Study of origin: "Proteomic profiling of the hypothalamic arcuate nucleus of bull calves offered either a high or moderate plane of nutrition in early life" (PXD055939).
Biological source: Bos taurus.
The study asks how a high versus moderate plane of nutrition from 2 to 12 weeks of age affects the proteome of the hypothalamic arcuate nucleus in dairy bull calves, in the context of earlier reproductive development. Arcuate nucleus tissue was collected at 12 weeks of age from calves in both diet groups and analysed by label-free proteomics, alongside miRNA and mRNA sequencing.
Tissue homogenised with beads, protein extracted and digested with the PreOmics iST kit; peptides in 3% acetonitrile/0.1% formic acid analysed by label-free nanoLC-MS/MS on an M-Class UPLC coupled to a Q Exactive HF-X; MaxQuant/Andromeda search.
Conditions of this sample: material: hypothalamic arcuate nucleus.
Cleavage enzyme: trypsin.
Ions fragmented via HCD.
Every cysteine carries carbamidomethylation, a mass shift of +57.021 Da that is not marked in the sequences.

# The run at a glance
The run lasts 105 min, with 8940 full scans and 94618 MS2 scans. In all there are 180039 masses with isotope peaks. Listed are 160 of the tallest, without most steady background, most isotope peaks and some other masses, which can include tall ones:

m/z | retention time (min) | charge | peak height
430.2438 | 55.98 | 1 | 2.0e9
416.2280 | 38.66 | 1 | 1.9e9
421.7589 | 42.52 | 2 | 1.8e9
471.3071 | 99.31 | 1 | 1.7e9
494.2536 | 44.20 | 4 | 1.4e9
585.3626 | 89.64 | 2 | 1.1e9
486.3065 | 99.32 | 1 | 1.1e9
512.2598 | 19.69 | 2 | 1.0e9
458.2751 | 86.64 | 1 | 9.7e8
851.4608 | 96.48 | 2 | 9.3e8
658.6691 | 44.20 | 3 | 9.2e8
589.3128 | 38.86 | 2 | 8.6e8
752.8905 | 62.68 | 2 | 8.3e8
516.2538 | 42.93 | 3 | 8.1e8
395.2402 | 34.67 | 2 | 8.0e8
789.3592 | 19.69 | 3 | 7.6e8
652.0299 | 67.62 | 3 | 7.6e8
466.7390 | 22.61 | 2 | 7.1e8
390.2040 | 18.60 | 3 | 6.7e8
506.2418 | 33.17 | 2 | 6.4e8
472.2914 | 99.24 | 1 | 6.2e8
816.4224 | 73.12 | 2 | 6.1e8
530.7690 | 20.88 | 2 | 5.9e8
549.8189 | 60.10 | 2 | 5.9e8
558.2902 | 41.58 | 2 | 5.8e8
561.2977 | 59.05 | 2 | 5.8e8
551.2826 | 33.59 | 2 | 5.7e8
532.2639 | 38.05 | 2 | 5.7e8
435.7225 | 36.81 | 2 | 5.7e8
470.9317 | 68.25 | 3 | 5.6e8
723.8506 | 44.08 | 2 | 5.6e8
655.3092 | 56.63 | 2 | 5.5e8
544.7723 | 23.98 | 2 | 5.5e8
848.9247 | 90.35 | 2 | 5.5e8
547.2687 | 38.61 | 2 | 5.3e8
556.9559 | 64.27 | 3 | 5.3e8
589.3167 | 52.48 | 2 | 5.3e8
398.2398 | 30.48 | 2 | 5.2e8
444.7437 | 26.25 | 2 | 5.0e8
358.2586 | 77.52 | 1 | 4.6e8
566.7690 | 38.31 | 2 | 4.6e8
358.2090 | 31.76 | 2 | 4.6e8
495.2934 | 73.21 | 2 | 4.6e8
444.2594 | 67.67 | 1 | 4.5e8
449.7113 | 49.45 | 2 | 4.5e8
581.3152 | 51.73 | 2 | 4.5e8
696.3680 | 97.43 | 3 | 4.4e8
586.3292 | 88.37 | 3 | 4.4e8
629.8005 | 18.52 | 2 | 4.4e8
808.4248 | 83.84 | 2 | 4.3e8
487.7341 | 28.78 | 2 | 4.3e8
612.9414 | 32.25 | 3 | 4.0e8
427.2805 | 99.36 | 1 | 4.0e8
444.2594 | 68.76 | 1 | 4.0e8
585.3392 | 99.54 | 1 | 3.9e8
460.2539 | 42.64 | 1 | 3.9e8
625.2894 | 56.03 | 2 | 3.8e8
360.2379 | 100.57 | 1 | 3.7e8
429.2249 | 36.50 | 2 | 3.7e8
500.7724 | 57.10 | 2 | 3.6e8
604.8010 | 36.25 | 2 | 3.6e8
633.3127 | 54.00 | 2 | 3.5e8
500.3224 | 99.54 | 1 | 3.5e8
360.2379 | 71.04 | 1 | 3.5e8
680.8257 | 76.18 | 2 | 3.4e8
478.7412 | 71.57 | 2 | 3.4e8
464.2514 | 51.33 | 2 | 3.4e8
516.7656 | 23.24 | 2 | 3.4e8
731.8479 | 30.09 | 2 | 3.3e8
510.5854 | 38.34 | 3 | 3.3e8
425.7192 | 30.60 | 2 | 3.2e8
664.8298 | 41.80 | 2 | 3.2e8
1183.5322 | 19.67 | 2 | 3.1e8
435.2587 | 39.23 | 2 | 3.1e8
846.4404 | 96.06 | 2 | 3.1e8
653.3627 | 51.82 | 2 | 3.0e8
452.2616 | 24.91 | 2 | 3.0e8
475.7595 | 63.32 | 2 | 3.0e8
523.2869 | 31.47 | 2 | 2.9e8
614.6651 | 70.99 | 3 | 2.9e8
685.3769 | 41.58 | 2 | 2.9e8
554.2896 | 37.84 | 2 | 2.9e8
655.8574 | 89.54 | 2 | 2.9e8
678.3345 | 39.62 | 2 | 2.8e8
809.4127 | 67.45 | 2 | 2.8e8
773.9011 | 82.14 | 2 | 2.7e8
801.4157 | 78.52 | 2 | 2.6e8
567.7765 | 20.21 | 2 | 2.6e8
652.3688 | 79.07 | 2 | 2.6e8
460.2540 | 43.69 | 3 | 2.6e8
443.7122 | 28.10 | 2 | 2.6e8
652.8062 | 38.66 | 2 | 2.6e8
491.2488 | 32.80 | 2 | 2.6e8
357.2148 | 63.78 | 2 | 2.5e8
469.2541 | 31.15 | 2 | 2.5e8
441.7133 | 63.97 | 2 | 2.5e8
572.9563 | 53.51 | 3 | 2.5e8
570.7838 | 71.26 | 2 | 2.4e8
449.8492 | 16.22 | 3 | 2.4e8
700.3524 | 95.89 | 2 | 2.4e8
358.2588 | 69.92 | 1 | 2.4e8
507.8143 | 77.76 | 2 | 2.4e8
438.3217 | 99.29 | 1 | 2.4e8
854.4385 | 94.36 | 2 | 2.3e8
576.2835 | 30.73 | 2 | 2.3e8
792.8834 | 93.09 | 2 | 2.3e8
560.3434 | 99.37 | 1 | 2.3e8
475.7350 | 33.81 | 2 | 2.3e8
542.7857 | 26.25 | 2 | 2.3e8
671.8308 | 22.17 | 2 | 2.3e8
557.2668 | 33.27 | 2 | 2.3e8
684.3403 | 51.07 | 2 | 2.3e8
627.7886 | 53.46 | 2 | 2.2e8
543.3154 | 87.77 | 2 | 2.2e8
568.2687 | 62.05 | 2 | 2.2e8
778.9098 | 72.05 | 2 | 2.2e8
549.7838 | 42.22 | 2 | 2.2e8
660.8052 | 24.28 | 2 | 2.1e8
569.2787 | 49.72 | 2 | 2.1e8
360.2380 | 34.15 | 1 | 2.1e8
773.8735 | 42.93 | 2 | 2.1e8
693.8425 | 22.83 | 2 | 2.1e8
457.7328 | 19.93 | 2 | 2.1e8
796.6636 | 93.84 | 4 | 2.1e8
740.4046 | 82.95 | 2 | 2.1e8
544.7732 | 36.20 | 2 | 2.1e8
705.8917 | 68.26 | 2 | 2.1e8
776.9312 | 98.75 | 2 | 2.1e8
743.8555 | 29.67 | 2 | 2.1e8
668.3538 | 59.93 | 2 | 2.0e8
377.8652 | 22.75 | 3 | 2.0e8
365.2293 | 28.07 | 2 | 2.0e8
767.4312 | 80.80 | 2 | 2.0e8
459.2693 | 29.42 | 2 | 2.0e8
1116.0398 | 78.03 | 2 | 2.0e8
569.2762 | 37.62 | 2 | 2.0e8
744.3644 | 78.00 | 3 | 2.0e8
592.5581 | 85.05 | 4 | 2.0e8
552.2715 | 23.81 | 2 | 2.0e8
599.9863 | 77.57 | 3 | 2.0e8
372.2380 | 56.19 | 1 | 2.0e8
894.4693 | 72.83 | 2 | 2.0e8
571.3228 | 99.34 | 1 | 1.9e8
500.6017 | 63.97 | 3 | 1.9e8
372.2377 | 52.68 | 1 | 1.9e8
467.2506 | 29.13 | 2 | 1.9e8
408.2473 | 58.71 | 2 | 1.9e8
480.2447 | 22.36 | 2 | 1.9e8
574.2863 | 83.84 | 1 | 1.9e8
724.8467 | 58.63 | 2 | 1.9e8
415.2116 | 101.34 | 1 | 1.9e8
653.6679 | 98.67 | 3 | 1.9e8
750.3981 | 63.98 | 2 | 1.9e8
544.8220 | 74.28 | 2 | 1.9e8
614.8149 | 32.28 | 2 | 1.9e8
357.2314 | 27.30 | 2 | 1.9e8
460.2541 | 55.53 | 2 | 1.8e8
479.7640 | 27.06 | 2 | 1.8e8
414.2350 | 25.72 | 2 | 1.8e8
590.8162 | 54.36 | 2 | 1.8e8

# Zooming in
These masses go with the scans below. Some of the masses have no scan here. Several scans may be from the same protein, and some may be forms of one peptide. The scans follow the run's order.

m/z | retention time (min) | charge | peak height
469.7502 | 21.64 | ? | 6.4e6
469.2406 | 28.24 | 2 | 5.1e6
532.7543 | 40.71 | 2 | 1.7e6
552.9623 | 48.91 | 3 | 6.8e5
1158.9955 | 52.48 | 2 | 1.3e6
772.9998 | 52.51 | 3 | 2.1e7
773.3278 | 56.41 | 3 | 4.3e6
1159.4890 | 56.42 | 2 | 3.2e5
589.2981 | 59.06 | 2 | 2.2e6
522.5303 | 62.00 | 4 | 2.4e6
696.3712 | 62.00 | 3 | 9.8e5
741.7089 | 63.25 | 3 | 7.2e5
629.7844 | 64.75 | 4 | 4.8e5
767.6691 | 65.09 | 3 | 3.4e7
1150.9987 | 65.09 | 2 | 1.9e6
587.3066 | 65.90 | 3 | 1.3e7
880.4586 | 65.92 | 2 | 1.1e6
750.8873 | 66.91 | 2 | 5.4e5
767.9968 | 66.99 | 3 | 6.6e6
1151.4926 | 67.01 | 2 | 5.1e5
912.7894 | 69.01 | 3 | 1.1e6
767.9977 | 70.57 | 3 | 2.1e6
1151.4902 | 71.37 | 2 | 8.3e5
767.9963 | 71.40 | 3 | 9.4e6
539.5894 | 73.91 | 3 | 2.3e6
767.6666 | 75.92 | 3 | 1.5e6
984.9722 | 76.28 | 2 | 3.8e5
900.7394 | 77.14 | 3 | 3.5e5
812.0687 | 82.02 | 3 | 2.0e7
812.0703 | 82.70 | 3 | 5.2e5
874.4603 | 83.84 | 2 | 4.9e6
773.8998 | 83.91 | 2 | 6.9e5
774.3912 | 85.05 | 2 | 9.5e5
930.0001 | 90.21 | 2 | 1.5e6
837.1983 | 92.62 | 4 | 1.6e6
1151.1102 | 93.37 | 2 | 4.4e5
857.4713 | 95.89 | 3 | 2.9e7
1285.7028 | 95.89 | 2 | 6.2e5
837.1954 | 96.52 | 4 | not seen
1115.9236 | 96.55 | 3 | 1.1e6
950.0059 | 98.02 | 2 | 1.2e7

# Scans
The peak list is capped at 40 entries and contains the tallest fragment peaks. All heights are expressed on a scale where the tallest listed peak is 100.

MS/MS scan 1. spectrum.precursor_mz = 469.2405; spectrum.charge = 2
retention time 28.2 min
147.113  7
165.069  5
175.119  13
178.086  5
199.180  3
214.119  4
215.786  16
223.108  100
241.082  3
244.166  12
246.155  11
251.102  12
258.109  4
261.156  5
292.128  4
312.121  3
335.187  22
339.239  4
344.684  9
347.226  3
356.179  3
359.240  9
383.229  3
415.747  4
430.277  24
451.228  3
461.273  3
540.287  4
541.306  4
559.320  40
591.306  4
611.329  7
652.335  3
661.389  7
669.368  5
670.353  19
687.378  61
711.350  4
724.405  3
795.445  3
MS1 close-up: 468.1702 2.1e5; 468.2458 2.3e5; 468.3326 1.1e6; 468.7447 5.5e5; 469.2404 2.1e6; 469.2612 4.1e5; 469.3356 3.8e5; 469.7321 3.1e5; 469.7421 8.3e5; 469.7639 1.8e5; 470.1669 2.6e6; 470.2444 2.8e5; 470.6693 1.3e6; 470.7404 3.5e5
Fragment matches:
y(1)	175.119
y(2)	246.155
y(3)	359.240
y(4)	430.277
y(5)	559.320
y(6)	687.378
b(2)	251.102
y(5)-H2O	541.306
y(6)-H2O	669.368
y(6)-NH3	670.353
y(6)-H2O++	335.187
a(2)	223.108
int. QE	258.109
int. YQ	292.128
Assignment: SYQEALAR - near certain
Protein: Glial fibrillary acidic protein (GFAP, Q28115)

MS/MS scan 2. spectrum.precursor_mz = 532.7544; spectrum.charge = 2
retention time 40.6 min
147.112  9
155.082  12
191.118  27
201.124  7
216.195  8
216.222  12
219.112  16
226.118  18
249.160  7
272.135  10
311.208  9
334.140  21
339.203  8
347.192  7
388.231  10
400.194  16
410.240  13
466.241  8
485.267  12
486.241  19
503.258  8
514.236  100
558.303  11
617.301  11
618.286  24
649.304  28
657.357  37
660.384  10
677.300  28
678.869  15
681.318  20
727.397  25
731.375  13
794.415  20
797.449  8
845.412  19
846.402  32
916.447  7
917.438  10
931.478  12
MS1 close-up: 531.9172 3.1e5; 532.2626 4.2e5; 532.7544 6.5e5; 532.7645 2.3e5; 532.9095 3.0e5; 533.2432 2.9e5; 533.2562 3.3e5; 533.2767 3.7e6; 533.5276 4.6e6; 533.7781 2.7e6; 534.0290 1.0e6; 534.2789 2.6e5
Fragment matches:
y(4)	388.231
y(5)	503.258
y(6)	618.286
y(7)	731.375
y(8)	846.402
y(9)	917.438
b(2)	219.112
b(3)	334.140
a(2)	191.118
Assignment: FADLN(deam)DAAAR - near certain
Protein: Glial fibrillary acidic protein (GFAP, Q28115)

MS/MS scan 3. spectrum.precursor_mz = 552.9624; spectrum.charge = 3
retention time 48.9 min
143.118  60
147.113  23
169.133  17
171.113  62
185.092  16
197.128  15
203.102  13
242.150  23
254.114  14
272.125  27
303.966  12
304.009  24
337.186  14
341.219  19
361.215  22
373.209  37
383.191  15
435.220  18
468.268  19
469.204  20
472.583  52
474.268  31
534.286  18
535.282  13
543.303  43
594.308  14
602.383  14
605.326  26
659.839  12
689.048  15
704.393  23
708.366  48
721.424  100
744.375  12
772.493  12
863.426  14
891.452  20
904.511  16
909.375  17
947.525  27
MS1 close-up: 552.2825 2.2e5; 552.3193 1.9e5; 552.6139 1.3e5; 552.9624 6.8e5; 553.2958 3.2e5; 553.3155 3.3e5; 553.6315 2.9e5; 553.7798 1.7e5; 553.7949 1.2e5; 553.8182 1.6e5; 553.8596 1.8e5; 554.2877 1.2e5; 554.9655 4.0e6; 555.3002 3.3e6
Fragment matches:
y(1)	147.113
y(3)	373.209
y(8)	947.525
y(8)++	474.268
y(11)++	659.839
y(12)++	708.366
y(12)+++	472.583
b(2)	171.113
b(3)	242.150
y(10)-NH3++	594.308
a(2)	143.118
int. LQV	341.219
int. PNQE	469.204
Assignment: GLAPNQEPHLQVPEK - very likely
Protein: Transforming acidic coiled-coil containing protein 2 (TACC2, A0A3Q1N9Q2)

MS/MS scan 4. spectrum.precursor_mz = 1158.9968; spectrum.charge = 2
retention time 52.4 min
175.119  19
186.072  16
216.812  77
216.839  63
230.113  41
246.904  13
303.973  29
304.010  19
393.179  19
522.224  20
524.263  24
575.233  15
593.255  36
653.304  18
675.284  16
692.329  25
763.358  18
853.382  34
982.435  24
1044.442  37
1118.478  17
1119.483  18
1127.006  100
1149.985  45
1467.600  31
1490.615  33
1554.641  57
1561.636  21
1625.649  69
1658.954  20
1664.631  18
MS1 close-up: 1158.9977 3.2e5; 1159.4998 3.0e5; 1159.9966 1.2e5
Fragment matches:
y(1)	175.119
y(3)	524.263
y(4)	653.304
y(6)	853.382
y(7)	982.435
y(8)	1119.483
y(11)	1467.600
y(12)	1554.641
y(13)	1625.649
y(17)++	1044.442
b(2)	230.113
b(3)	393.179
b(4)	522.224
b(5)	593.255
b(6)	692.329
b(7)	763.358
precursor-H2O++	1149.985
Assignment: TQYEAVASSNM(ox)HEAEEWYR - near certain
Protein: Glial fibrillary acidic protein (GFAP, Q28115)

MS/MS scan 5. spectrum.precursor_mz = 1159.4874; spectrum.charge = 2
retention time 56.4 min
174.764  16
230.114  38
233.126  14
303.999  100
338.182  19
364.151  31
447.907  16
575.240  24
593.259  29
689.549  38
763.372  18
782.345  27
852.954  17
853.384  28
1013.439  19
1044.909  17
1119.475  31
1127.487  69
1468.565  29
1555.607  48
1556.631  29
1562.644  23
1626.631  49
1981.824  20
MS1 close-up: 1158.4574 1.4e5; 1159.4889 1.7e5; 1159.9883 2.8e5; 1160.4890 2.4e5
Relative to scan 4, this peptide measures about 0.98 Da heavier. The peaks in common include that scan's b(2), b(5), b(7), y(6) and y(8). Moved by the same mass: that scan's y(11) to 1468.565, y(12) to 1555.607, y(13) to 1626.631.
Fragment matches:
y(2)	338.182
y(5)	782.345
y(6)	853.384
y(8)	1119.475
y(11)	1468.565
y(12)	1555.607
y(13)	1626.631
b(2)	230.114
b(5)	593.259
b(7)	763.372
y(13)-CH4SO	1562.644
b(5)-H2O	575.240
precursor-CH4SO++	1127.487
int. YEA	364.151
Assignment: TQYEAVASSN(deam)M(ox)HEAEEWYR - very likely
Protein: Glial fibrillary acidic protein (GFAP, Q28115)

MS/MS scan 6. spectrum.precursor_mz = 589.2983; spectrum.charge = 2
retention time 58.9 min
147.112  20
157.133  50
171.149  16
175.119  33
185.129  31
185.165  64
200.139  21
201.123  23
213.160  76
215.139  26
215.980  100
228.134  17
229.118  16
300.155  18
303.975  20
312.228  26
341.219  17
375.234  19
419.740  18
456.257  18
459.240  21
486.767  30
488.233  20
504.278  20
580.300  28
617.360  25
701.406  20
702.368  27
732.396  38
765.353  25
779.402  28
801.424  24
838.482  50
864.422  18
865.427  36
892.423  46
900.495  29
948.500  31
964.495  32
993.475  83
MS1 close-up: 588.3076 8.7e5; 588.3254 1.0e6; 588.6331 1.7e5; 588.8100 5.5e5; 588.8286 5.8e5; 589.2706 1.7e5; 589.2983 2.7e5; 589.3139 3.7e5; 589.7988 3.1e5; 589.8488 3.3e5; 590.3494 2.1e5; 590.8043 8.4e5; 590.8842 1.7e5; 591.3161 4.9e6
Fragment matches:
y(1)	175.119
y(3)	375.234
y(4)	504.278
y(5)	617.360
y(6)	732.396
y(7)	892.423
y(8)	993.475
b(2)	185.129
y(8)-H2O++	488.233
a(2)	157.133
precursor-H2O++	580.300
Assignment: ALTCDLESLR - near certain
Protein: Glial fibrillary acidic protein (GFAP, Q28115)

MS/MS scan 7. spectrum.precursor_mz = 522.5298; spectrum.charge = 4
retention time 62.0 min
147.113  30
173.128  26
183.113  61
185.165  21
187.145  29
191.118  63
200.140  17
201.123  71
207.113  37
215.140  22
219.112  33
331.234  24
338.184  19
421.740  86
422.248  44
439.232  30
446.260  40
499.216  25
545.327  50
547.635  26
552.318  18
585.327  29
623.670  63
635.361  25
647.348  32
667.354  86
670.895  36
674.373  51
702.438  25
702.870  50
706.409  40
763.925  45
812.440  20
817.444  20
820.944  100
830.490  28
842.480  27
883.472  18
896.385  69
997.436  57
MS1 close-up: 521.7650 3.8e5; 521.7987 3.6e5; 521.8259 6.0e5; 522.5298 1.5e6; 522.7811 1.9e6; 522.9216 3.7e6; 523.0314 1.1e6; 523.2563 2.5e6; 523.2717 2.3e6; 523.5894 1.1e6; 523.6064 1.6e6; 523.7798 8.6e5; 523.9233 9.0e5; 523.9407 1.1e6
Fragment matches:
y(1)	147.113
y(12)++	670.895
y(13)++	706.409
y(14)++	763.925
y(15)++	820.944
y(15)+++	547.635
y(16)+++	585.327
y(17)+++	623.670
y(18)+++	647.348
b(2)	219.112
y(2)-H2O	200.140
y(2)-NH3	201.123
y(15)-NH3++	812.440
a(2)	191.118
Assignment: FADLNDAAARNAELLRQAK - near certain
Protein: Glial fibrillary acidic protein (GFAP, Q28115)

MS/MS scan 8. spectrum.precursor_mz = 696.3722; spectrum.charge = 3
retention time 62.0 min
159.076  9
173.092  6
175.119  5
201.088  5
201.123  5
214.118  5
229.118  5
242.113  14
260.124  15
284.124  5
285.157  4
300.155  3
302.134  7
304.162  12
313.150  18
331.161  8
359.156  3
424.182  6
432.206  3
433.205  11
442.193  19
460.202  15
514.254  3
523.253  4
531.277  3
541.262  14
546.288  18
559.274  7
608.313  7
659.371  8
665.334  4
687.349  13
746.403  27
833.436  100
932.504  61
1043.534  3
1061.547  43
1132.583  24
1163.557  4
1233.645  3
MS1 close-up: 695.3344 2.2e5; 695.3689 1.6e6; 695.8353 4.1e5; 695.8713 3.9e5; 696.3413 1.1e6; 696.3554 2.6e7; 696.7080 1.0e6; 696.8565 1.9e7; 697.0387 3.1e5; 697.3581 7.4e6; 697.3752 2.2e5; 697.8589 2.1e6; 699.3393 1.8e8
Fragment matches:
b(10)++	523.253
y(2)-NH3	201.123
b(10)-H2O++	514.254
Assignment: FADLNDAAARNAELLRQAK - toss-up
Protein: Glial fibrillary acidic protein (GFAP, Q28115), if the peptide is right
Probably mixed in: TGTAEVSSILEER/2 at m/z 696.35, with b(2) 159.076, y(1) 175.119, b(3) 260.124, y(2) 304.162, b(4) 331.161, y(3) 433.205, b(5) 460.202, y(4) 546.288, b(6) 559.274, y(5) 659.371, y(6) 746.403, y(7) 833.436, y(8) 932.504, y(9) 1061.547, y(10) 1132.583

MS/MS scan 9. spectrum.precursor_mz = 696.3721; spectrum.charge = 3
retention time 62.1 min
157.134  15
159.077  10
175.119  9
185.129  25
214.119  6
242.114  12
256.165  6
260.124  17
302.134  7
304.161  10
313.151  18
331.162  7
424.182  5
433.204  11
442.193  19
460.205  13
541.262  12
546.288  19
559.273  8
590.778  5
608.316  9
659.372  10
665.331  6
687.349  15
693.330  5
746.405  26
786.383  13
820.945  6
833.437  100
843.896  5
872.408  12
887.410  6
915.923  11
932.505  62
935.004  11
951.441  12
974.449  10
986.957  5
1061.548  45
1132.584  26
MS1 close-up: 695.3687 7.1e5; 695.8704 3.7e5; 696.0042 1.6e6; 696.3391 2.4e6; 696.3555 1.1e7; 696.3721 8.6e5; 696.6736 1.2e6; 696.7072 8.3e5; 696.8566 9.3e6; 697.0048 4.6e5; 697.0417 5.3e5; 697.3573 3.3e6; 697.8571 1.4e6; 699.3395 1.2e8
Fragment matches:
y(15)++	820.945
y(17)++	935.004
Assignment: FADLNDAAARNAELLRQAK - toss-up
Protein: Glial fibrillary acidic protein (GFAP, Q28115), if the peptide is right
Probably mixed in: TGTAEVSSILEER/2 at m/z 696.35, with b(2) 159.077, y(1) 175.119, b(3) 260.124, y(2) 304.161, b(4) 331.162, y(3) 433.204, b(5) 460.205, y(4) 546.288, b(6) 559.273, y(5) 659.372, y(6) 746.405, y(7) 833.437, y(8) 932.505, y(9) 1061.548, y(10) 1132.584

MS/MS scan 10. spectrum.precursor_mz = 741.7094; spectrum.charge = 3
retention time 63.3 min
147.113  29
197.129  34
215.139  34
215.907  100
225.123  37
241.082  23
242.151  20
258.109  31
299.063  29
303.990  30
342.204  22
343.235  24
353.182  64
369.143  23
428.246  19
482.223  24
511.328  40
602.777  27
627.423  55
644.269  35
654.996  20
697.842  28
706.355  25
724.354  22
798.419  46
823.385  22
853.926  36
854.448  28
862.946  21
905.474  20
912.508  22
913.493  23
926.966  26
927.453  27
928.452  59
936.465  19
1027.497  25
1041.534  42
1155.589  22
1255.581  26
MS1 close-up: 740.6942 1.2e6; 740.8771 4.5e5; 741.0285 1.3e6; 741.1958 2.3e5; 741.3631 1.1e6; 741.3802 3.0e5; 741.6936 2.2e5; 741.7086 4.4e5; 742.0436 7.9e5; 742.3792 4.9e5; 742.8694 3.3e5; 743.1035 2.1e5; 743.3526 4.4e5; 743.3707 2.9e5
Fragment matches:
y(1)	147.113
y(8)	928.452
y(10)	1155.589
y(12)++	706.355
y(14)++	798.419
y(16)++	926.966
y(12)-NH3++	697.842
y(15)-NH3++	853.926
b(2)-H2O	225.123
b(3)-H2O	353.182
b(4)-H2O	482.223
b(6)-NH3	724.354
a(2)	215.139
Assignment: ELQEQLAQQQVHVEMDVAK - very likely
Protein: Glial fibrillary acidic protein (GFAP, Q28115)

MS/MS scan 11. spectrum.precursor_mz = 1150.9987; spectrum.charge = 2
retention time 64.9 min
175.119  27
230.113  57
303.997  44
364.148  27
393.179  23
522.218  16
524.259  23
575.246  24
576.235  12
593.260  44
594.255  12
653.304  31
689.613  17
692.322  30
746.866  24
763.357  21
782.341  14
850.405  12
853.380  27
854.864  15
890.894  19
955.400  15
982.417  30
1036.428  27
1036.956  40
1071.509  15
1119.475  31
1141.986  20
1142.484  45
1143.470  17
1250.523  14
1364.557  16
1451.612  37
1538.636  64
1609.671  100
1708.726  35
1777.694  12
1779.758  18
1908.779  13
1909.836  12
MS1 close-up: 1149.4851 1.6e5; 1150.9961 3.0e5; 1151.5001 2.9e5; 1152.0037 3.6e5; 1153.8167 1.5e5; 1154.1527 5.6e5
Against scan 4, this peptide measures about 16.00 Da lighter. The peaks in common include that scan's b(6), b(7), y(1), y(3), y(4), y(6), y(7) and y(8). Moved by the same mass, divided by the ion's charge: scan 4's y(11) to 1451.612, y(12) to 1538.636, y(13) to 1609.671, y(17)++ to 1036.428.
Fragment matches:
y(1)	175.119
y(3)	524.259
y(4)	653.304
y(5)	782.341
y(6)	853.380
y(7)	982.417
y(8)	1119.475
y(9)	1250.523
y(10)	1364.557
y(11)	1451.612
y(12)	1538.636
y(13)	1609.671
y(14)	1708.726
y(14)++	854.864
y(15)	1779.758
y(17)++	1036.428
b(2)	230.113
b(3)	393.179
b(4)	522.218
b(5)	593.260
b(6)	692.322
b(7)	763.357
b(8)	850.405
b(5)-H2O	575.246
b(5)-NH3	576.235
precursor-H2O++	1141.986
precursor-NH3++	1142.484
int. YEA	364.148
Assignment: TQYEAVASSNMHEAEEWYR - near certain
Protein: Glial fibrillary acidic protein (GFAP, Q28115)

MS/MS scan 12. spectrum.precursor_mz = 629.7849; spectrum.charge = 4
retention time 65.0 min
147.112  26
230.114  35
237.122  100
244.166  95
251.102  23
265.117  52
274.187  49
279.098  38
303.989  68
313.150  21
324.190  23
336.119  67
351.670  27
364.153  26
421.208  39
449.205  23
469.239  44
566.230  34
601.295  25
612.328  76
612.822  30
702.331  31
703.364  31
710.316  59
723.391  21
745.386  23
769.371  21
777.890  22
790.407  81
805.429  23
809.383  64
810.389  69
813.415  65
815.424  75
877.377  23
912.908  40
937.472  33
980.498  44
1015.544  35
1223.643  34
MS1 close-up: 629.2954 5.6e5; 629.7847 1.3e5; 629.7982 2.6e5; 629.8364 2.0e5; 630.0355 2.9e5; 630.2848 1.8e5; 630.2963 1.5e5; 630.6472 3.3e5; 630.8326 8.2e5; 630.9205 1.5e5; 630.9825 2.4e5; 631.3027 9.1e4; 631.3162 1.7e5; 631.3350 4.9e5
Fragment matches:
y(1)	147.112
y(14)++	877.377
y(15)++	912.908
b(2)	230.114
Assignment: TQYEAVASSNMHEAEEWYRSK - toss-up
Protein: Glial fibrillary acidic protein (GFAP, Q28115), if the peptide is right
Probably mixed in: YDGLVGM(ox)FDPK/2 at m/z 629.29, with y(2) 244.166, b(2) 279.098, b(3) 336.119, b(4) 449.205, y(6) 710.316, y(7) 809.383

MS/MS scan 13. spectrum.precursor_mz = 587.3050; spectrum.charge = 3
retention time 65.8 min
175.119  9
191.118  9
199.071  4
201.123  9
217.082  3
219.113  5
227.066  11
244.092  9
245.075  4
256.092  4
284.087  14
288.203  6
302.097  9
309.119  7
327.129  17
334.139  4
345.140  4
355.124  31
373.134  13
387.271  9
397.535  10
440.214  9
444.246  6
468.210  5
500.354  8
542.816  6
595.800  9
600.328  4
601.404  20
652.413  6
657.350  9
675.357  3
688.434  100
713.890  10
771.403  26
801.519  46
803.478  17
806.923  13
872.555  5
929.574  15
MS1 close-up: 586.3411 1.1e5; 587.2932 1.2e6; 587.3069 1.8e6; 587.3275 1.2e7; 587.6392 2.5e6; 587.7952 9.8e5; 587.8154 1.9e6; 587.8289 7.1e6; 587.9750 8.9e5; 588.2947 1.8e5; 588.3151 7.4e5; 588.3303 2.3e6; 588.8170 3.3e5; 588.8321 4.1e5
Against scan 7, this peptide measures about 327.20 Da lighter. Recurring here: that scan's b(2). Shifted by that mass, divided by the ion's charge: scan 7's y(13)++ to 542.816 (y(10)++ here), y(14)++ to 600.328 (y(11)++ here), y(15)++ to 657.350 (y(12)++ here).
Fragment matches:
y(1)	175.119
y(2)	288.203
y(10)++	542.816
y(11)++	600.328
y(12)++	657.350
y(13)++	713.890
y(14)++	771.403
y(15)++	806.923
b(2)	219.113
b(3)	334.139
a(2)	191.118
Assignment: FADLNDAAARNAELLR - very likely
Protein: Glial fibrillary acidic protein (GFAP, Q28115)
Probably mixed in: EDGAISTIVLR/2 at m/z 587.33, with b(2) 245.075, b(3) 302.097, b(4) 373.134, y(3) 387.271, y(4) 500.354, y(5) 601.404, y(6) 688.434, y(7) 801.519, y(8) 872.555, y(9) 929.574

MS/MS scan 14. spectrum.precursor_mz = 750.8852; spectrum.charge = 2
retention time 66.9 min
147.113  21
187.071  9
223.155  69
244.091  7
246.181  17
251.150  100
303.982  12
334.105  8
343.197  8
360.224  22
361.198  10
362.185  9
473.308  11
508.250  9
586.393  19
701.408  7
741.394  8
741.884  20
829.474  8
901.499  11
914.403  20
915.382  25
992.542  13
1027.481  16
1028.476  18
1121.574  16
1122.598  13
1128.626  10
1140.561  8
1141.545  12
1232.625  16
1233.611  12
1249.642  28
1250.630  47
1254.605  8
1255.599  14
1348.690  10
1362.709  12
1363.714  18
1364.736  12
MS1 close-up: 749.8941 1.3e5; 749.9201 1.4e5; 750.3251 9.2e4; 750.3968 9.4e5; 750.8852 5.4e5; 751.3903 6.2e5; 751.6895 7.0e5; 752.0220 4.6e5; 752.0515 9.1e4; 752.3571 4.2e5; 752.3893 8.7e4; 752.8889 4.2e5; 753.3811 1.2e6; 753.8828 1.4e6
Fragment matches:
y(1)	147.113
y(2)	246.181
y(3)	360.224
y(4)	473.308
y(5)	586.393
y(6)	701.408
y(7)	829.474
y(8)	992.542
y(9)	1121.574
y(10)	1249.642
y(11)	1362.709
b(2)	251.150
b(4)	508.250
b(7)	914.403
b(8)	1027.481
b(9)	1140.561
b(10)	1254.605
y(3)-NH3	343.197
y(10)-NH3	1232.625
b(3)-H2O	361.198
b(3)-NH3	362.185
a(2)	223.155
precursor-H2O++	741.394
precursor-NH3++	741.884
int. QD	244.091
b(8) 13C	1028.476
b(10) 13C	1255.599
y(11) 13C	1363.714
Assignment: HLQEYQDLLNVK selected as M+1 - likely / HLQ(deam)EYQDLLNVK - long shot
The 1 Da shift has two readings: isotope or deamidation.
Protein: Glial fibrillary acidic protein (GFAP, Q28115)

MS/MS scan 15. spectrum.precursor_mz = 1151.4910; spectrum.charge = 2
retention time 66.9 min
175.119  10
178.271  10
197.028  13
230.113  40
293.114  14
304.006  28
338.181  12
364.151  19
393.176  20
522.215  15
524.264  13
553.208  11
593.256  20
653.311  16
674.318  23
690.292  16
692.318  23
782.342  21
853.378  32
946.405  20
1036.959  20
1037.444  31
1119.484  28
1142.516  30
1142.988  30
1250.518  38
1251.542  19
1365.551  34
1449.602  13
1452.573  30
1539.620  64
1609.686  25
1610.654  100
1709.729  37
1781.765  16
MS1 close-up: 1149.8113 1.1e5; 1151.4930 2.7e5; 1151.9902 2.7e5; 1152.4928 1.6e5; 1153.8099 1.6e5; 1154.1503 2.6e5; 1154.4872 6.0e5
Against scan 11, this peptide measures about 0.98 Da heavier. The peaks in common include that scan's b(6), y(1), y(3), y(4), y(5), y(6), y(8) and y(9). Moved by the same mass: scan 11's y(10) to 1365.551, y(11) to 1452.573, y(12) to 1539.620, y(13) to 1610.654, y(14) to 1709.729.
Fragment matches:
y(1)	175.119
y(2)	338.181
y(3)	524.264
y(4)	653.311
y(5)	782.342
y(6)	853.378
y(8)	1119.484
y(9)	1250.518
y(10)	1365.551
y(11)	1452.573
y(12)	1539.620
y(13)	1610.654
y(14)	1709.729
b(2)	230.113
b(3)	393.176
b(4)	522.215
b(5)	593.256
b(6)	692.318
b(13)	1449.602
y(16)-H2O++	946.405
b(6)-H2O	674.318
precursor-NH3++	1142.988
int. YE	293.114
int. YEA	364.151
Assignment: TQYEAVASSN(deam)MHEAEEWYR - near certain
Protein: Glial fibrillary acidic protein (GFAP, Q28115)

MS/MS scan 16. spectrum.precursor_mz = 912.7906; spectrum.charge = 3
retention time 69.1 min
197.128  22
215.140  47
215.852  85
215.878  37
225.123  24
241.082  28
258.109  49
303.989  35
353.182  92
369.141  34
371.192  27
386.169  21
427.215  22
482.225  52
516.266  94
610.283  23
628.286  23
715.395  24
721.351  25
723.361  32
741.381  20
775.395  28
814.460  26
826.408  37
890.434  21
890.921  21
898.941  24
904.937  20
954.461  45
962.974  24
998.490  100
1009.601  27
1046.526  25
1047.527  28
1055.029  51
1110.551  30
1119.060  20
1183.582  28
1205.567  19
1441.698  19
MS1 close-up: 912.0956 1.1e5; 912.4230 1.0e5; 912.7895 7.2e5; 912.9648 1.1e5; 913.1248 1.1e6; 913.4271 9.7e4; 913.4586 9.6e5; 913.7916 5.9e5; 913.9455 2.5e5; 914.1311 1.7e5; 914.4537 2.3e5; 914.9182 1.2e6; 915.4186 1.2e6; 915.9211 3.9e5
Against scan 10, this peptide measures about 513.24 Da heavier. Moved by the same mass, divided by the ion's charge: scan 10's y(8) to 1441.698 (y(13) here), y(12)++ to 962.974 (y(17)++ here), y(14)++ to 1055.029 (y(19)++ here), y(16)++ to 1183.582 (y(21)++ here).
Fragment matches:
y(5)	516.266
y(7)	715.395
y(8)	814.460
y(11)	1205.567
y(13)	1441.698
y(13)++	721.351
y(16)++	898.941
y(17)++	962.974
y(18)++	998.490
y(19)++	1055.029
y(20)++	1119.060
y(21)++	1183.582
b(3)	371.192
b(5)	628.286
b(6)	741.381
y(15)-NH3++	826.408
y(16)-NH3++	890.434
y(17)-NH3++	954.461
y(19)-NH3++	1046.526
y(20)-NH3++	1110.551
b(2)-H2O	225.123
b(3)-H2O	353.182
b(4)-H2O	482.225
b(5)-H2O	610.283
b(6)-H2O	723.361
a(2)	215.140
int. QE	258.109
int. QEQ	386.169
int. PDLT	427.215
Assignment: ELQEQLAQQQVHVEM(ox)DVAKPDLTA - very likely
Protein: Glial fibrillary acidic protein (GFAP, Q28115)

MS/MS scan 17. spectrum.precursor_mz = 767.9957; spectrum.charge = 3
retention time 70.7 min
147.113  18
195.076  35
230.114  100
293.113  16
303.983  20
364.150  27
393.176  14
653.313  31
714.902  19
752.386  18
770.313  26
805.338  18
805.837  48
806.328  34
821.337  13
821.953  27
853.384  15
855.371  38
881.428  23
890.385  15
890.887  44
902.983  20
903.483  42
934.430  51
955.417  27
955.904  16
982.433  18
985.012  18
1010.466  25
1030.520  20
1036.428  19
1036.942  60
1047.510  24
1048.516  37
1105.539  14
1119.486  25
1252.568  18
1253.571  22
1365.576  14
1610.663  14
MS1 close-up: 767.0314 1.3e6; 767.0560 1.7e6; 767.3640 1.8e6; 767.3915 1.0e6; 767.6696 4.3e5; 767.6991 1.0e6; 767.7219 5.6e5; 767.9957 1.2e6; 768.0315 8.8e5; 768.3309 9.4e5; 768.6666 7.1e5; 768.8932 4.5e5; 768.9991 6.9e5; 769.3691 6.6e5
Same neutral mass as scan 15, in a different charge state, but 4 min later. Recurring here: that scan's b(2), b(3), y(4), y(6), y(8), y(10) and y(13).
Fragment matches:
y(4)	653.313
y(6)	853.384
y(7)	982.433
y(8)	1119.486
y(10)	1365.576
y(12)++	770.313
y(13)	1610.663
y(13)++	805.837
y(14)++	855.371
y(15)++	890.887
y(16)++	955.417
y(17)++	1036.942
b(2)	230.114
b(3)	393.176
int. YE	293.113
int. YEA	364.150
Assignment: TQYEAVASSN(deam)MHEAEEWYR - very likely
Protein: Glial fibrillary acidic protein (GFAP, Q28115)

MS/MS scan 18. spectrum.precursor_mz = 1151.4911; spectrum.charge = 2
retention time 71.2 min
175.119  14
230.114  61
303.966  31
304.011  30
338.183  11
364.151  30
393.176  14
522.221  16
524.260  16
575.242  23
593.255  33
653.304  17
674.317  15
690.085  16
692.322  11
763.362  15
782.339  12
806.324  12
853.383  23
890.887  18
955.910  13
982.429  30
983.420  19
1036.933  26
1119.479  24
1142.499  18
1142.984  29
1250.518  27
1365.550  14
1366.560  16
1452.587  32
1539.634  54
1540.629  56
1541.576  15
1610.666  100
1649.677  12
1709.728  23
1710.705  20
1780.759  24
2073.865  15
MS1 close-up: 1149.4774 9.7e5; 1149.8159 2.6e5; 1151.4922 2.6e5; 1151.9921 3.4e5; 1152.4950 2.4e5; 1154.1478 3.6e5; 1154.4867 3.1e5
The same precursor as scan 15, but 4 min later. Shared peaks include scan 15's y(6), y(8), y(9), y(10), y(11), y(12), y(13) and y(14).
Fragment matches:
y(1)	175.119
y(2)	338.183
y(3)	524.260
y(4)	653.304
y(5)	782.339
y(6)	853.383
y(7)	982.429
y(8)	1119.479
y(9)	1250.518
y(10)	1365.550
y(11)	1452.587
y(12)	1539.634
y(13)	1610.666
y(14)	1709.728
y(15)	1780.759
y(15)++	890.887
y(17)++	1036.933
b(2)	230.114
b(3)	393.176
b(4)	522.221
b(5)	593.255
b(6)	692.322
b(7)	763.362
b(15)	1649.677
b(5)-H2O	575.242
b(6)-H2O	674.317
precursor-H2O++	1142.499
precursor-NH3++	1142.984
int. YEA	364.151
y(10) 13C	1366.560
y(12) 13C	1540.629
Assignment: TQYEAVASSN(deam)MHEAEEWYR - near certain
Protein: Glial fibrillary acidic protein (GFAP, Q28115)

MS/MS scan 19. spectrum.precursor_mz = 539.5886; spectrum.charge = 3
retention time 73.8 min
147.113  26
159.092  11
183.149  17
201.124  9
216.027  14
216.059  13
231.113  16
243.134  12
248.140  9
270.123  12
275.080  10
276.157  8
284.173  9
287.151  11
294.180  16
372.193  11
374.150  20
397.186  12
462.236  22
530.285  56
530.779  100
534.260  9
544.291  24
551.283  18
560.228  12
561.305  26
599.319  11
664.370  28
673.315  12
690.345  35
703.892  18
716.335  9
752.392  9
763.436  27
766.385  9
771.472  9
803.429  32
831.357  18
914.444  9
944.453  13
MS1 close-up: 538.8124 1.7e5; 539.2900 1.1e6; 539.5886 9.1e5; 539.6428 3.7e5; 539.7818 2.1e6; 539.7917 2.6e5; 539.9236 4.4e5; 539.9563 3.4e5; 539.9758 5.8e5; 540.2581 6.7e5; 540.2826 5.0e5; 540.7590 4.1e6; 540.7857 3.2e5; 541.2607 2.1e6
Fragment matches:
y(1)	147.113
y(2)	284.173
y(4)	544.291
y(6)	716.335
y(7)	831.357
y(8)	944.453
b(2)	275.080
b(3)	374.150
b(4)	560.228
b(5)	673.315
immonium W	159.092
Assignment: CNVWILDGDPYHK - near certain
Protein: Dynein light intermediate chain (DYNC1LI1, Q2KII9)

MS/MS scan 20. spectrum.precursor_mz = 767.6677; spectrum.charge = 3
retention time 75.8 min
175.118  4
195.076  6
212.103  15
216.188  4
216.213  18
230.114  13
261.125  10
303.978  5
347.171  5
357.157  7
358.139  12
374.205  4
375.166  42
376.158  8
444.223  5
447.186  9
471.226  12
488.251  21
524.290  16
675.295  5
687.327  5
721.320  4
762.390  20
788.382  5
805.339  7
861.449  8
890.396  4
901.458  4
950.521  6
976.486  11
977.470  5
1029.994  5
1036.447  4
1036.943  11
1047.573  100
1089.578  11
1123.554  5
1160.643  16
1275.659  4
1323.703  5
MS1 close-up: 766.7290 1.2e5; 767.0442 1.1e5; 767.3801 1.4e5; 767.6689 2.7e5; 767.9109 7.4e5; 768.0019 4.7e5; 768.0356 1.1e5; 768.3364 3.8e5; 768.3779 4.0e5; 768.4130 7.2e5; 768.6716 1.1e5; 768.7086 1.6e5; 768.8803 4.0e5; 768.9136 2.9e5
The same neutral mass as scan 11, in a different charge state, but 11 min later. The peaks in common include that scan's b(2), y(1) and y(17)++.
Fragment matches:
y(1)	175.118
y(13)++	805.339
y(15)++	890.396
y(17)++	1036.447
b(2)	230.114
b(2)-H2O	212.103
b(3)-H2O	375.166
b(6)-NH3	675.295
Assignment: TQYEAVASSNMHEAEEWYR - toss-up
Protein: Glial fibrillary acidic protein (GFAP, Q28115), if the peptide is right

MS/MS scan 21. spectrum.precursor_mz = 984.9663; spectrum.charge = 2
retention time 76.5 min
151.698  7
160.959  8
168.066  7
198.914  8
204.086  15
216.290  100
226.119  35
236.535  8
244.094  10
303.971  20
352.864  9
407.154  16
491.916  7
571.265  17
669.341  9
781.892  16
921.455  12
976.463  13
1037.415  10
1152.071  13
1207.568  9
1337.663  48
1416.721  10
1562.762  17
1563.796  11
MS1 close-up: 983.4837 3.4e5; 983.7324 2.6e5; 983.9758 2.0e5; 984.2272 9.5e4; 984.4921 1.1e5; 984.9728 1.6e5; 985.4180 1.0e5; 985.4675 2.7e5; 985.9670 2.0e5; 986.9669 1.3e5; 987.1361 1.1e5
Fragment matches:
y(12)	1337.663
y(12)++	669.341
y(14)	1562.762
y(14)++	781.892
b(2)	244.094
b(3)	407.154
precursor-NH3++	976.463
Assignment: QDYPQPSDLSTFVNETK - toss-up
Protein: Transforming acidic coiled-coil containing protein 2 (TACC2, A0A3Q1N9Q2), if the peptide is right

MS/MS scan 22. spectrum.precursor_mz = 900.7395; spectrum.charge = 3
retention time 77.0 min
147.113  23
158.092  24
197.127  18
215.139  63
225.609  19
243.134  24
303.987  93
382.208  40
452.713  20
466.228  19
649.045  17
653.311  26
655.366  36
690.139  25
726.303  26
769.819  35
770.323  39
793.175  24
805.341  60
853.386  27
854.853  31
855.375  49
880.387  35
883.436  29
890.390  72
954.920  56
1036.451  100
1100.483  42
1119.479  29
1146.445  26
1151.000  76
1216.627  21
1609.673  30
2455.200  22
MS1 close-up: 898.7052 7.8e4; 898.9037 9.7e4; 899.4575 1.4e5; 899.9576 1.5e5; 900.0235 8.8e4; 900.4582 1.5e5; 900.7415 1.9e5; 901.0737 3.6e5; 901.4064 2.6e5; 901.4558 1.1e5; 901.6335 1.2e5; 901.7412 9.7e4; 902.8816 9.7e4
Fragment matches:
y(4)	653.311
y(6)	853.386
y(8)	1119.479
y(11)++	726.303
y(12)++	769.819
y(13)	1609.673
y(13)++	805.341
y(15)++	890.390
y(16)++	954.920
y(17)++	1036.451
y(18)++	1100.483
y(19)++	1151.000
b(2)	243.134
y(1)-NH3	158.092
b(3)-NH3	382.208
a(2)	215.139
y(12)++ 13C	770.323
Assignment: EIRTQYEAVASSNMHEAEEWYR selected as M+1 - likely / EIRTQ(deam)YEAVASSNMHEAEEWYR - long shot
The 1 Da shift has two readings: isotope or deamidation.
Protein: Glial fibrillary acidic protein (GFAP, Q28115)

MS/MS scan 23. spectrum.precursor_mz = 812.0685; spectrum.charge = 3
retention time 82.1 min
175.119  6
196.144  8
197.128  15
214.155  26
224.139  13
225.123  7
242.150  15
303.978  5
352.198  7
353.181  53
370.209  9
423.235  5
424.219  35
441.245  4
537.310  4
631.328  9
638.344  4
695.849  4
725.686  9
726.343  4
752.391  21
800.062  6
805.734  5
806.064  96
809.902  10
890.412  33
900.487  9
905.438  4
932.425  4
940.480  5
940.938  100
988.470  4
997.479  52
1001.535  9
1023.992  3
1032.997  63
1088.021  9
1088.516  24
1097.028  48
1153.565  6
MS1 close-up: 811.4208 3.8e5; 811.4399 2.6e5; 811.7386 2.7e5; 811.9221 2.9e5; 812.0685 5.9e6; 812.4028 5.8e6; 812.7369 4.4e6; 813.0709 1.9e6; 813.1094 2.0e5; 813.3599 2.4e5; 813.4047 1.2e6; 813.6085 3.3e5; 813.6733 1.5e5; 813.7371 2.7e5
Fragment matches: no ion series assigned
Assignment: unassigned

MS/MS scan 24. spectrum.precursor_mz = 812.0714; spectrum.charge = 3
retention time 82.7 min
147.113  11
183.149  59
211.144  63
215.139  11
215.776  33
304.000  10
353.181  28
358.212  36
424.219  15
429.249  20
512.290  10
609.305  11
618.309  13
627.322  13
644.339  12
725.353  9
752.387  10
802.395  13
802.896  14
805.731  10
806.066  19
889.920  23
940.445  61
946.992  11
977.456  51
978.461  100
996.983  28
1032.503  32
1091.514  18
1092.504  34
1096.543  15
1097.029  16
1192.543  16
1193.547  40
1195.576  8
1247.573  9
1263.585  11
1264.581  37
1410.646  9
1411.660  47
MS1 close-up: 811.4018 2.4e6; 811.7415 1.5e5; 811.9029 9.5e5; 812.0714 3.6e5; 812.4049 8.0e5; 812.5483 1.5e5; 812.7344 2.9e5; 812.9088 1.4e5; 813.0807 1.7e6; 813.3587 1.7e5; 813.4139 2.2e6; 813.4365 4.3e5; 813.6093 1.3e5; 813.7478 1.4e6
Fragment matches:
y(13)++	752.387
y(15)++	889.920
y(16)++	940.445
y(17)++	996.983
y(18)++	1032.503
y(19)++	1096.543
b(3)-NH3	353.181
b(4)-NH3	424.219
precursor-H2O+++	805.731
precursor-NH3+++	806.066
Assignment: QLQALTCDLESLRGTNESLER selected as M+1 - toss-up / Q(deam)LQALTCDLESLRGTNESLER - long shot / QLQ(deam)ALTCDLESLRGTNESLER - long shot
Protein: Glial fibrillary acidic protein (GFAP, Q28115)

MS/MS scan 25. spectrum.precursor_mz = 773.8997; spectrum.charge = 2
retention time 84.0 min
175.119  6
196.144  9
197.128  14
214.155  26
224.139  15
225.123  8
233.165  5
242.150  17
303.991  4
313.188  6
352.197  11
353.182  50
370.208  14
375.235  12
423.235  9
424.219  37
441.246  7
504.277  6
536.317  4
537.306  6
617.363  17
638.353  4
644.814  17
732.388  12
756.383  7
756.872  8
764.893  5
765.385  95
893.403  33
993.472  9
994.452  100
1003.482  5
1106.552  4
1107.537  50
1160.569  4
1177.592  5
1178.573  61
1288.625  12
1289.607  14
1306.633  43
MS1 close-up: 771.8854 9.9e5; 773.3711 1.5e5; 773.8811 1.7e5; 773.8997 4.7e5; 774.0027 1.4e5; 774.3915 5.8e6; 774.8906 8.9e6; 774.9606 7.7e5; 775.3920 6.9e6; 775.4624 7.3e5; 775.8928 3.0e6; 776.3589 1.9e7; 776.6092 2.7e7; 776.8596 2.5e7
Relative to scan 6, the neutral mass is about 369.20 Da heavier. Recurring here: that scan's y(1), y(3), y(4), y(5), y(6) and y(8).
Fragment matches:
y(1)	175.119
y(3)	375.235
y(4)	504.277
y(5)	617.363
y(6)	732.388
y(8)	993.472
y(9)	1106.552
y(10)	1177.592
b(2)	242.150
b(3)	370.208
b(4)	441.246
y(10)-NH3	1160.569
y(11)-NH3	1288.625
y(11)-NH3++	644.814
b(2)-H2O	224.139
b(2)-NH3	225.123
b(3)-H2O	352.197
b(3)-NH3	353.182
b(4)-H2O	423.235
b(4)-NH3	424.219
b(5)-H2O	536.317
b(5)-NH3	537.306
b(6)-NH3	638.353
a(2)	214.155
precursor-H2O++	764.893
precursor-NH3++	765.385
int. LQA	313.188
Assignment: QLQALTCDLESLR - near certain
Protein: Glial fibrillary acidic protein (GFAP, Q28115)

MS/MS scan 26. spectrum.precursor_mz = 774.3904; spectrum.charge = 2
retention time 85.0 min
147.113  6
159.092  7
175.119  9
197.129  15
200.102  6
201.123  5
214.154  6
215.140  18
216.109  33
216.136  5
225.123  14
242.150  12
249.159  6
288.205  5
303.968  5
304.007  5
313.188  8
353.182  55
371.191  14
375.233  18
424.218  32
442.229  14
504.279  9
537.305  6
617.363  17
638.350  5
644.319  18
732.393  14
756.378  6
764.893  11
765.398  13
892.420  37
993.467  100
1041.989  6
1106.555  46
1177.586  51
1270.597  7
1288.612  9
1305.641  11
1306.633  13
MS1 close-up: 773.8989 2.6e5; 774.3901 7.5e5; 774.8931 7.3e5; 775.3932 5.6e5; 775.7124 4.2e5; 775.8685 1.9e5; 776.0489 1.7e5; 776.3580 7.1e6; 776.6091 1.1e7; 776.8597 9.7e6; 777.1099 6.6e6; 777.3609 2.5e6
Compared with scan 25, this peptide measures about 0.98 Da heavier. Recurring here: that scan's y(1), y(3), y(4), y(5), y(6), y(8), y(9) and y(10). Shifted by that mass: scan 25's b(3) to 371.191, b(4) to 442.229.
Fragment matches:
y(1)	175.119
y(2)	288.205
y(3)	375.233
y(4)	504.279
y(5)	617.363
y(6)	732.393
y(7)	892.420
y(8)	993.467
y(9)	1106.555
y(10)	1177.586
y(11)	1305.641
b(3)	371.191
b(4)	442.229
y(11)-NH3	1288.612
y(11)-H2O++	644.319
b(2)-H2O	225.123
b(3)-H2O	353.182
b(4)-H2O	424.218
b(5)-H2O	537.305
b(6)-H2O	638.350
a(2)	215.140
precursor-H2O++	765.398
int. QA	200.102
int. SL	201.123
int. LQ-CO	214.154
int. LQ	242.150
int. LQA	313.188
y(11) 13C	1306.633
Assignment: Q(deam)LQALTCDLESLR - toss-up / QLQ(deam)ALTCDLESLR - toss-up
Localization is not certain.
Protein: Glial fibrillary acidic protein (GFAP, Q28115)

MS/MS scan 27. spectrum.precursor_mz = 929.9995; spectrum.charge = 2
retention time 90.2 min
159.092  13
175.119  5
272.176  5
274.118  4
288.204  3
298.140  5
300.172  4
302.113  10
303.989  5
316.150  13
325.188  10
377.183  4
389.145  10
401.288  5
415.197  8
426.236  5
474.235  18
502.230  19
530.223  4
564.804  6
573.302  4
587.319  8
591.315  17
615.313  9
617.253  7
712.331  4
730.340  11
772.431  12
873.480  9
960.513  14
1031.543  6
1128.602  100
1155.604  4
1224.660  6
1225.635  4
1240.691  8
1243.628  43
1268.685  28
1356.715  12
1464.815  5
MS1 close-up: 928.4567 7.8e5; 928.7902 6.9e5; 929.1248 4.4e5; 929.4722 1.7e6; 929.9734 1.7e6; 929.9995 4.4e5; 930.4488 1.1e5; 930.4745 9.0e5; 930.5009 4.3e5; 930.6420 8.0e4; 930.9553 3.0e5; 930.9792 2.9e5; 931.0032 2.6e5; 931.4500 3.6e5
Fragment matches:
y(5)	591.315
b(10)	1155.604
b(11)	1268.685
b(13)	1464.815
y(3)-H2O	377.183
y(5)-H2O	573.302
a(11)	1240.691
Assignment: LLEGEENRITIPVQTF - toss-up
Protein: Glial fibrillary acidic protein (GFAP, Q28115), if the peptide is right

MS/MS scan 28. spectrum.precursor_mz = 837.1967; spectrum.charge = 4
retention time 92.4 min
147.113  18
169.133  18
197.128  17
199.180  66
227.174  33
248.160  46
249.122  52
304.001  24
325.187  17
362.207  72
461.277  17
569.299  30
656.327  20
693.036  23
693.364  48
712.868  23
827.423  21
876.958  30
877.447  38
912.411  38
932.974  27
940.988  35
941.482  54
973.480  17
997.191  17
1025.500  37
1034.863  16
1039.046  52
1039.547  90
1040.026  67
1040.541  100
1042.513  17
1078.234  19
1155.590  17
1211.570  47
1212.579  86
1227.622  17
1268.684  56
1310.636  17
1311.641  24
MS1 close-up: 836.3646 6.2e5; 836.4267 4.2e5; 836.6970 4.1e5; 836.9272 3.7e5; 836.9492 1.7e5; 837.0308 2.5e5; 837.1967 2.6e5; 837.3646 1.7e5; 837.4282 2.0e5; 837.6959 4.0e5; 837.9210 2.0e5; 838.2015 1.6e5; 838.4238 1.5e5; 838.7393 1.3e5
Fragment matches:
y(1)	147.113
y(2)	248.160
y(15)++	876.958
y(16)++	940.988
y(18)++	1039.046
y(18)+++	693.036
y(26)+++	997.191
b(2)	227.174
b(10)	1155.590
b(11)	1268.684
b(10)-H2O++	569.299
a(2)	199.180
int. PVQ	325.187
y(18)+++ 13C	693.364
y(16)++ 13C	941.482
y(18)++ 13C	1039.547
Assignment: LLEGEENRITIPVQTFSNLQIRETSLDTK selected as M+1 - very likely
Protein: Glial fibrillary acidic protein (GFAP, Q28115)

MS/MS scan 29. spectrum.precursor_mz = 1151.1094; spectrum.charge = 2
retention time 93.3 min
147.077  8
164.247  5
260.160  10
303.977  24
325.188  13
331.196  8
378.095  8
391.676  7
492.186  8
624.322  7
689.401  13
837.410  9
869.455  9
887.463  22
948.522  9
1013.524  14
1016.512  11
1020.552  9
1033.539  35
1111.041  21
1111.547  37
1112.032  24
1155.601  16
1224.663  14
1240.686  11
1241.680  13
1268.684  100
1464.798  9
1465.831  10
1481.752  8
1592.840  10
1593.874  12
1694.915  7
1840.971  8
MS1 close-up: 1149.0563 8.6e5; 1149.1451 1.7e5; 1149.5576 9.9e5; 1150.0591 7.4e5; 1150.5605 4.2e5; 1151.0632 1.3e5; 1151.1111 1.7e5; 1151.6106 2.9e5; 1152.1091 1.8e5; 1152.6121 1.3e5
Fragment matches:
y(1)	147.077
y(2)	260.160
y(7)	837.410
y(9)	1033.539
b(10)	1155.601
b(11)	1268.684
b(13)	1464.798
b(14)	1592.840
b(16)	1840.971
y(9)-NH3	1016.512
a(11)	1240.686
int. PVQ	325.188
a(11) 13C	1241.680
Assignment: LLEGEENRITIPVQTFSNLQ - very likely
Protein: Glial fibrillary acidic protein (GFAP, Q28115)

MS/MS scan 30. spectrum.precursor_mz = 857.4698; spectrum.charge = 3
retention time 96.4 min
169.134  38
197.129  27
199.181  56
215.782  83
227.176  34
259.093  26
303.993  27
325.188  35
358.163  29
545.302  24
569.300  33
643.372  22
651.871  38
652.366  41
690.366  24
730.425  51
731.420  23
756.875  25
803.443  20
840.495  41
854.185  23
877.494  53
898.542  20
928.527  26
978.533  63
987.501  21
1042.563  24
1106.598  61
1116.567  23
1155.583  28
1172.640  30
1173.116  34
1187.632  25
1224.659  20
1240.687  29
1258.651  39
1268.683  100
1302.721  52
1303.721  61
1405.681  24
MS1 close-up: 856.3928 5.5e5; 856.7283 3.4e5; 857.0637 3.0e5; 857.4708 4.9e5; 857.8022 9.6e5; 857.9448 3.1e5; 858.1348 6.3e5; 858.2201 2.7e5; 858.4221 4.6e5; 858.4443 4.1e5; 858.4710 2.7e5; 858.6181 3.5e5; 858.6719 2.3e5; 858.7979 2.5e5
Compared with scan 29, this peptide measures about 269.18 Da heavier. The peaks in common include scan 29's b(10) and b(11). Moved by the same mass: scan 29's y(7) to 1106.598 (y(9) here), y(9) to 1302.721 (y(11) here).
Fragment matches:
y(6)	730.425
y(7)	877.494
y(8)	978.533
y(9)	1106.598
y(11)	1302.721
y(11)++	651.871
y(20)++	1172.640
b(2)	227.176
b(10)	1155.583
b(11)	1268.683
y(10)-H2O	1187.632
b(10)-H2O++	569.300
a(2)	199.181
a(11)	1240.687
int. PV-CO	169.134
int. PV	197.129
int. EE	259.093
int. PVQ	325.188
y(11) 13C	1303.721
Assignment: LLEGEENRITIPVQTFSNLQIR - very likely
Protein: Glial fibrillary acidic protein (GFAP, Q28115)

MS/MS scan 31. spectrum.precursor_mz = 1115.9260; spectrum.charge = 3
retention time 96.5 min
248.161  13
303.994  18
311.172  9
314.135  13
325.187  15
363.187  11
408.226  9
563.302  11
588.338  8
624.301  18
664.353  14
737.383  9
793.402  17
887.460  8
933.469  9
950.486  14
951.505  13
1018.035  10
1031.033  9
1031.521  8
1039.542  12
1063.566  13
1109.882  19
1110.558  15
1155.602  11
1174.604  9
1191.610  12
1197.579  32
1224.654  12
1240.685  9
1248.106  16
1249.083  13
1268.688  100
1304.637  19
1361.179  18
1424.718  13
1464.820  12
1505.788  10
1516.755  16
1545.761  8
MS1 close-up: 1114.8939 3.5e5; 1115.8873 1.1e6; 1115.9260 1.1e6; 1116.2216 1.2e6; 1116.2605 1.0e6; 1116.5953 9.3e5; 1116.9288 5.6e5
Fragment matches:
y(2)	248.161
y(3)	363.187
y(5)	563.302
y(6)	664.353
y(7)	793.402
y(8)	950.486
y(9)	1063.566
y(10)	1191.610
y(13)	1505.788
y(18)++	1039.542
b(10)	1155.602
b(11)	1268.688
b(13)	1464.820
y(8)-NH3	933.469
y(10)-NH3	1174.604
y(18)-NH3++	1031.033
a(11)	1240.685
int. PVQ	325.187
Assignment: LLEGEENRITIPVQTFSNLQIR(cit)ETSLDTK - toss-up
Protein: Glial fibrillary acidic protein (GFAP, Q28115), if the peptide is right

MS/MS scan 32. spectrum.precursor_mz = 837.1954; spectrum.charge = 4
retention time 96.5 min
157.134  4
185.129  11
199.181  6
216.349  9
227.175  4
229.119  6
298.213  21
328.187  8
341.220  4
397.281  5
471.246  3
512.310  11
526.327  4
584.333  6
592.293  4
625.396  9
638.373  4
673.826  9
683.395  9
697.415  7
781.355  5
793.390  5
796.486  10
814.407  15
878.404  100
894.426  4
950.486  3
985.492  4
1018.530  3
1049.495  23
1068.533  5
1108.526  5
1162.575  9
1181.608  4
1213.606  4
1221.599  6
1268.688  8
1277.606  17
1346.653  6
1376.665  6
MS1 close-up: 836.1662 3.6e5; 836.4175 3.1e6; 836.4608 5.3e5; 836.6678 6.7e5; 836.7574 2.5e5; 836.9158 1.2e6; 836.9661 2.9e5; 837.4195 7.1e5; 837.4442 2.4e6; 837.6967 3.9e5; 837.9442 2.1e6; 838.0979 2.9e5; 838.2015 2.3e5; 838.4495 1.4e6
Fragment matches:
y(7)	793.390
y(8)	950.486
b(2)	227.175
b(8)++	471.246
b(11)	1268.688
a(2)	199.181
Assignment: LLEGEENRITIPVQTFSNLQIR(cit)ETSLDTK - long shot
Protein: Glial fibrillary acidic protein (GFAP, Q28115), if the peptide is right

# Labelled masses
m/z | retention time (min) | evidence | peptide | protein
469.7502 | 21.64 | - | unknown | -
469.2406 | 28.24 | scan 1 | SYQEALAR | GFAP
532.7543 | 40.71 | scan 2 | FADLN(deam)DAAAR | GFAP
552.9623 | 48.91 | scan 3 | GLAPNQEPHLQVPEK | TACC2
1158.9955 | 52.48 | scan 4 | TQYEAVASSNM(ox)HEAEEWYR | GFAP
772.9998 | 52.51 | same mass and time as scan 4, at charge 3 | TQYEAVASSNM(ox)HEAEEWYR | GFAP
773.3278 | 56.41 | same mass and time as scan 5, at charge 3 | TQYEAVASSN(deam)M(ox)HEAEEWYR | GFAP
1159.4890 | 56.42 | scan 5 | TQYEAVASSN(deam)M(ox)HEAEEWYR | GFAP
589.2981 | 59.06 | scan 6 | ALTCDLESLR | GFAP
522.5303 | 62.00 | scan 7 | FADLNDAAARNAELLRQAK | GFAP
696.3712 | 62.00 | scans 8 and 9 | FADLNDAAARNAELLRQAK (uncertain) | GFAP, if the peptide is right
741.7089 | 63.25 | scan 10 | ELQEQLAQQQVHVEMDVAK | GFAP
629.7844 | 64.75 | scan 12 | TQYEAVASSNMHEAEEWYRSK (uncertain) | GFAP, if the peptide is right
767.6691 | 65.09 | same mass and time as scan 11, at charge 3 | TQYEAVASSNMHEAEEWYR | GFAP
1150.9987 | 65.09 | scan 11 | TQYEAVASSNMHEAEEWYR | GFAP
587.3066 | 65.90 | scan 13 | FADLNDAAARNAELLR | GFAP
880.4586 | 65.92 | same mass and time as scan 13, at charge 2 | FADLNDAAARNAELLR | GFAP
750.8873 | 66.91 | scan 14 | HLQEYQDLLNVK selected as M+1 (uncertain) | GFAP
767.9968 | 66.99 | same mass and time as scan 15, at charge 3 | TQYEAVASSN(deam)MHEAEEWYR | GFAP
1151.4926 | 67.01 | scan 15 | TQYEAVASSN(deam)MHEAEEWYR | GFAP
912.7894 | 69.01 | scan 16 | ELQEQLAQQQVHVEM(ox)DVAKPDLTA | GFAP
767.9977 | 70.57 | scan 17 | TQYEAVASSN(deam)MHEAEEWYR | GFAP
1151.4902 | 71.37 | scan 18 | TQYEAVASSN(deam)MHEAEEWYR | GFAP
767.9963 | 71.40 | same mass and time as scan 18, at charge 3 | TQYEAVASSN(deam)MHEAEEWYR | GFAP
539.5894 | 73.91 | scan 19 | CNVWILDGDPYHK | DYNC1LI1
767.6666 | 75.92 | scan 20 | TQYEAVASSNMHEAEEWYR (uncertain) | GFAP, if the peptide is right
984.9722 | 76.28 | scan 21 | QDYPQPSDLSTFVNETK (uncertain) | TACC2, if the peptide is right
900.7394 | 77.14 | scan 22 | EIRTQYEAVASSNMHEAEEWYR selected as M+1 (uncertain) | GFAP
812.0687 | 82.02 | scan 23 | unknown | -
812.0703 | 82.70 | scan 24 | QLQALTCDLESLRGTNESLER selected as M+1 (modification uncertain) | GFAP
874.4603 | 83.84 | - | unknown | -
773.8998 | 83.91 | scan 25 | QLQALTCDLESLR | GFAP
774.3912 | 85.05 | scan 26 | Q(deam)LQALTCDLESLR (site uncertain) | GFAP
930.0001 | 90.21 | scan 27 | LLEGEENRITIPVQTF (uncertain) | GFAP, if the peptide is right
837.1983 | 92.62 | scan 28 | LLEGEENRITIPVQTFSNLQIRETSLDTK selected as M+1 | GFAP
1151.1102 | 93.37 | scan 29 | LLEGEENRITIPVQTFSNLQ | GFAP
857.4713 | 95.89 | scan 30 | LLEGEENRITIPVQTFSNLQIR | GFAP
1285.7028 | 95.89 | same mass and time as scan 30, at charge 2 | LLEGEENRITIPVQTFSNLQIR | GFAP
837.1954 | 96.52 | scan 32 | LLEGEENRITIPVQTFSNLQIR(cit)ETSLDTK (only a guess) | GFAP, if the peptide is right
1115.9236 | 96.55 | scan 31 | LLEGEENRITIPVQTFSNLQIR(cit)ETSLDTK (only a guess) | GFAP, if the peptide is right
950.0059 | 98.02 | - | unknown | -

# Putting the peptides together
- Scans 1, 2, 4, 5, 6, 7, 10, 11, 13, 14, 15, 16, 17, 18, 22, 24, 25, 26, 28, 29 and 30: 15 peptides of Glial fibrillary acidic protein (GFAP, Q28115). These scans cover residues 206-229, 233-254, 257-275, 284-304, 319-326, 341-352 and 365-393 of its 428 residues. Scans 8, 9, 12, 20, 27, 31 and 32 may belong here too.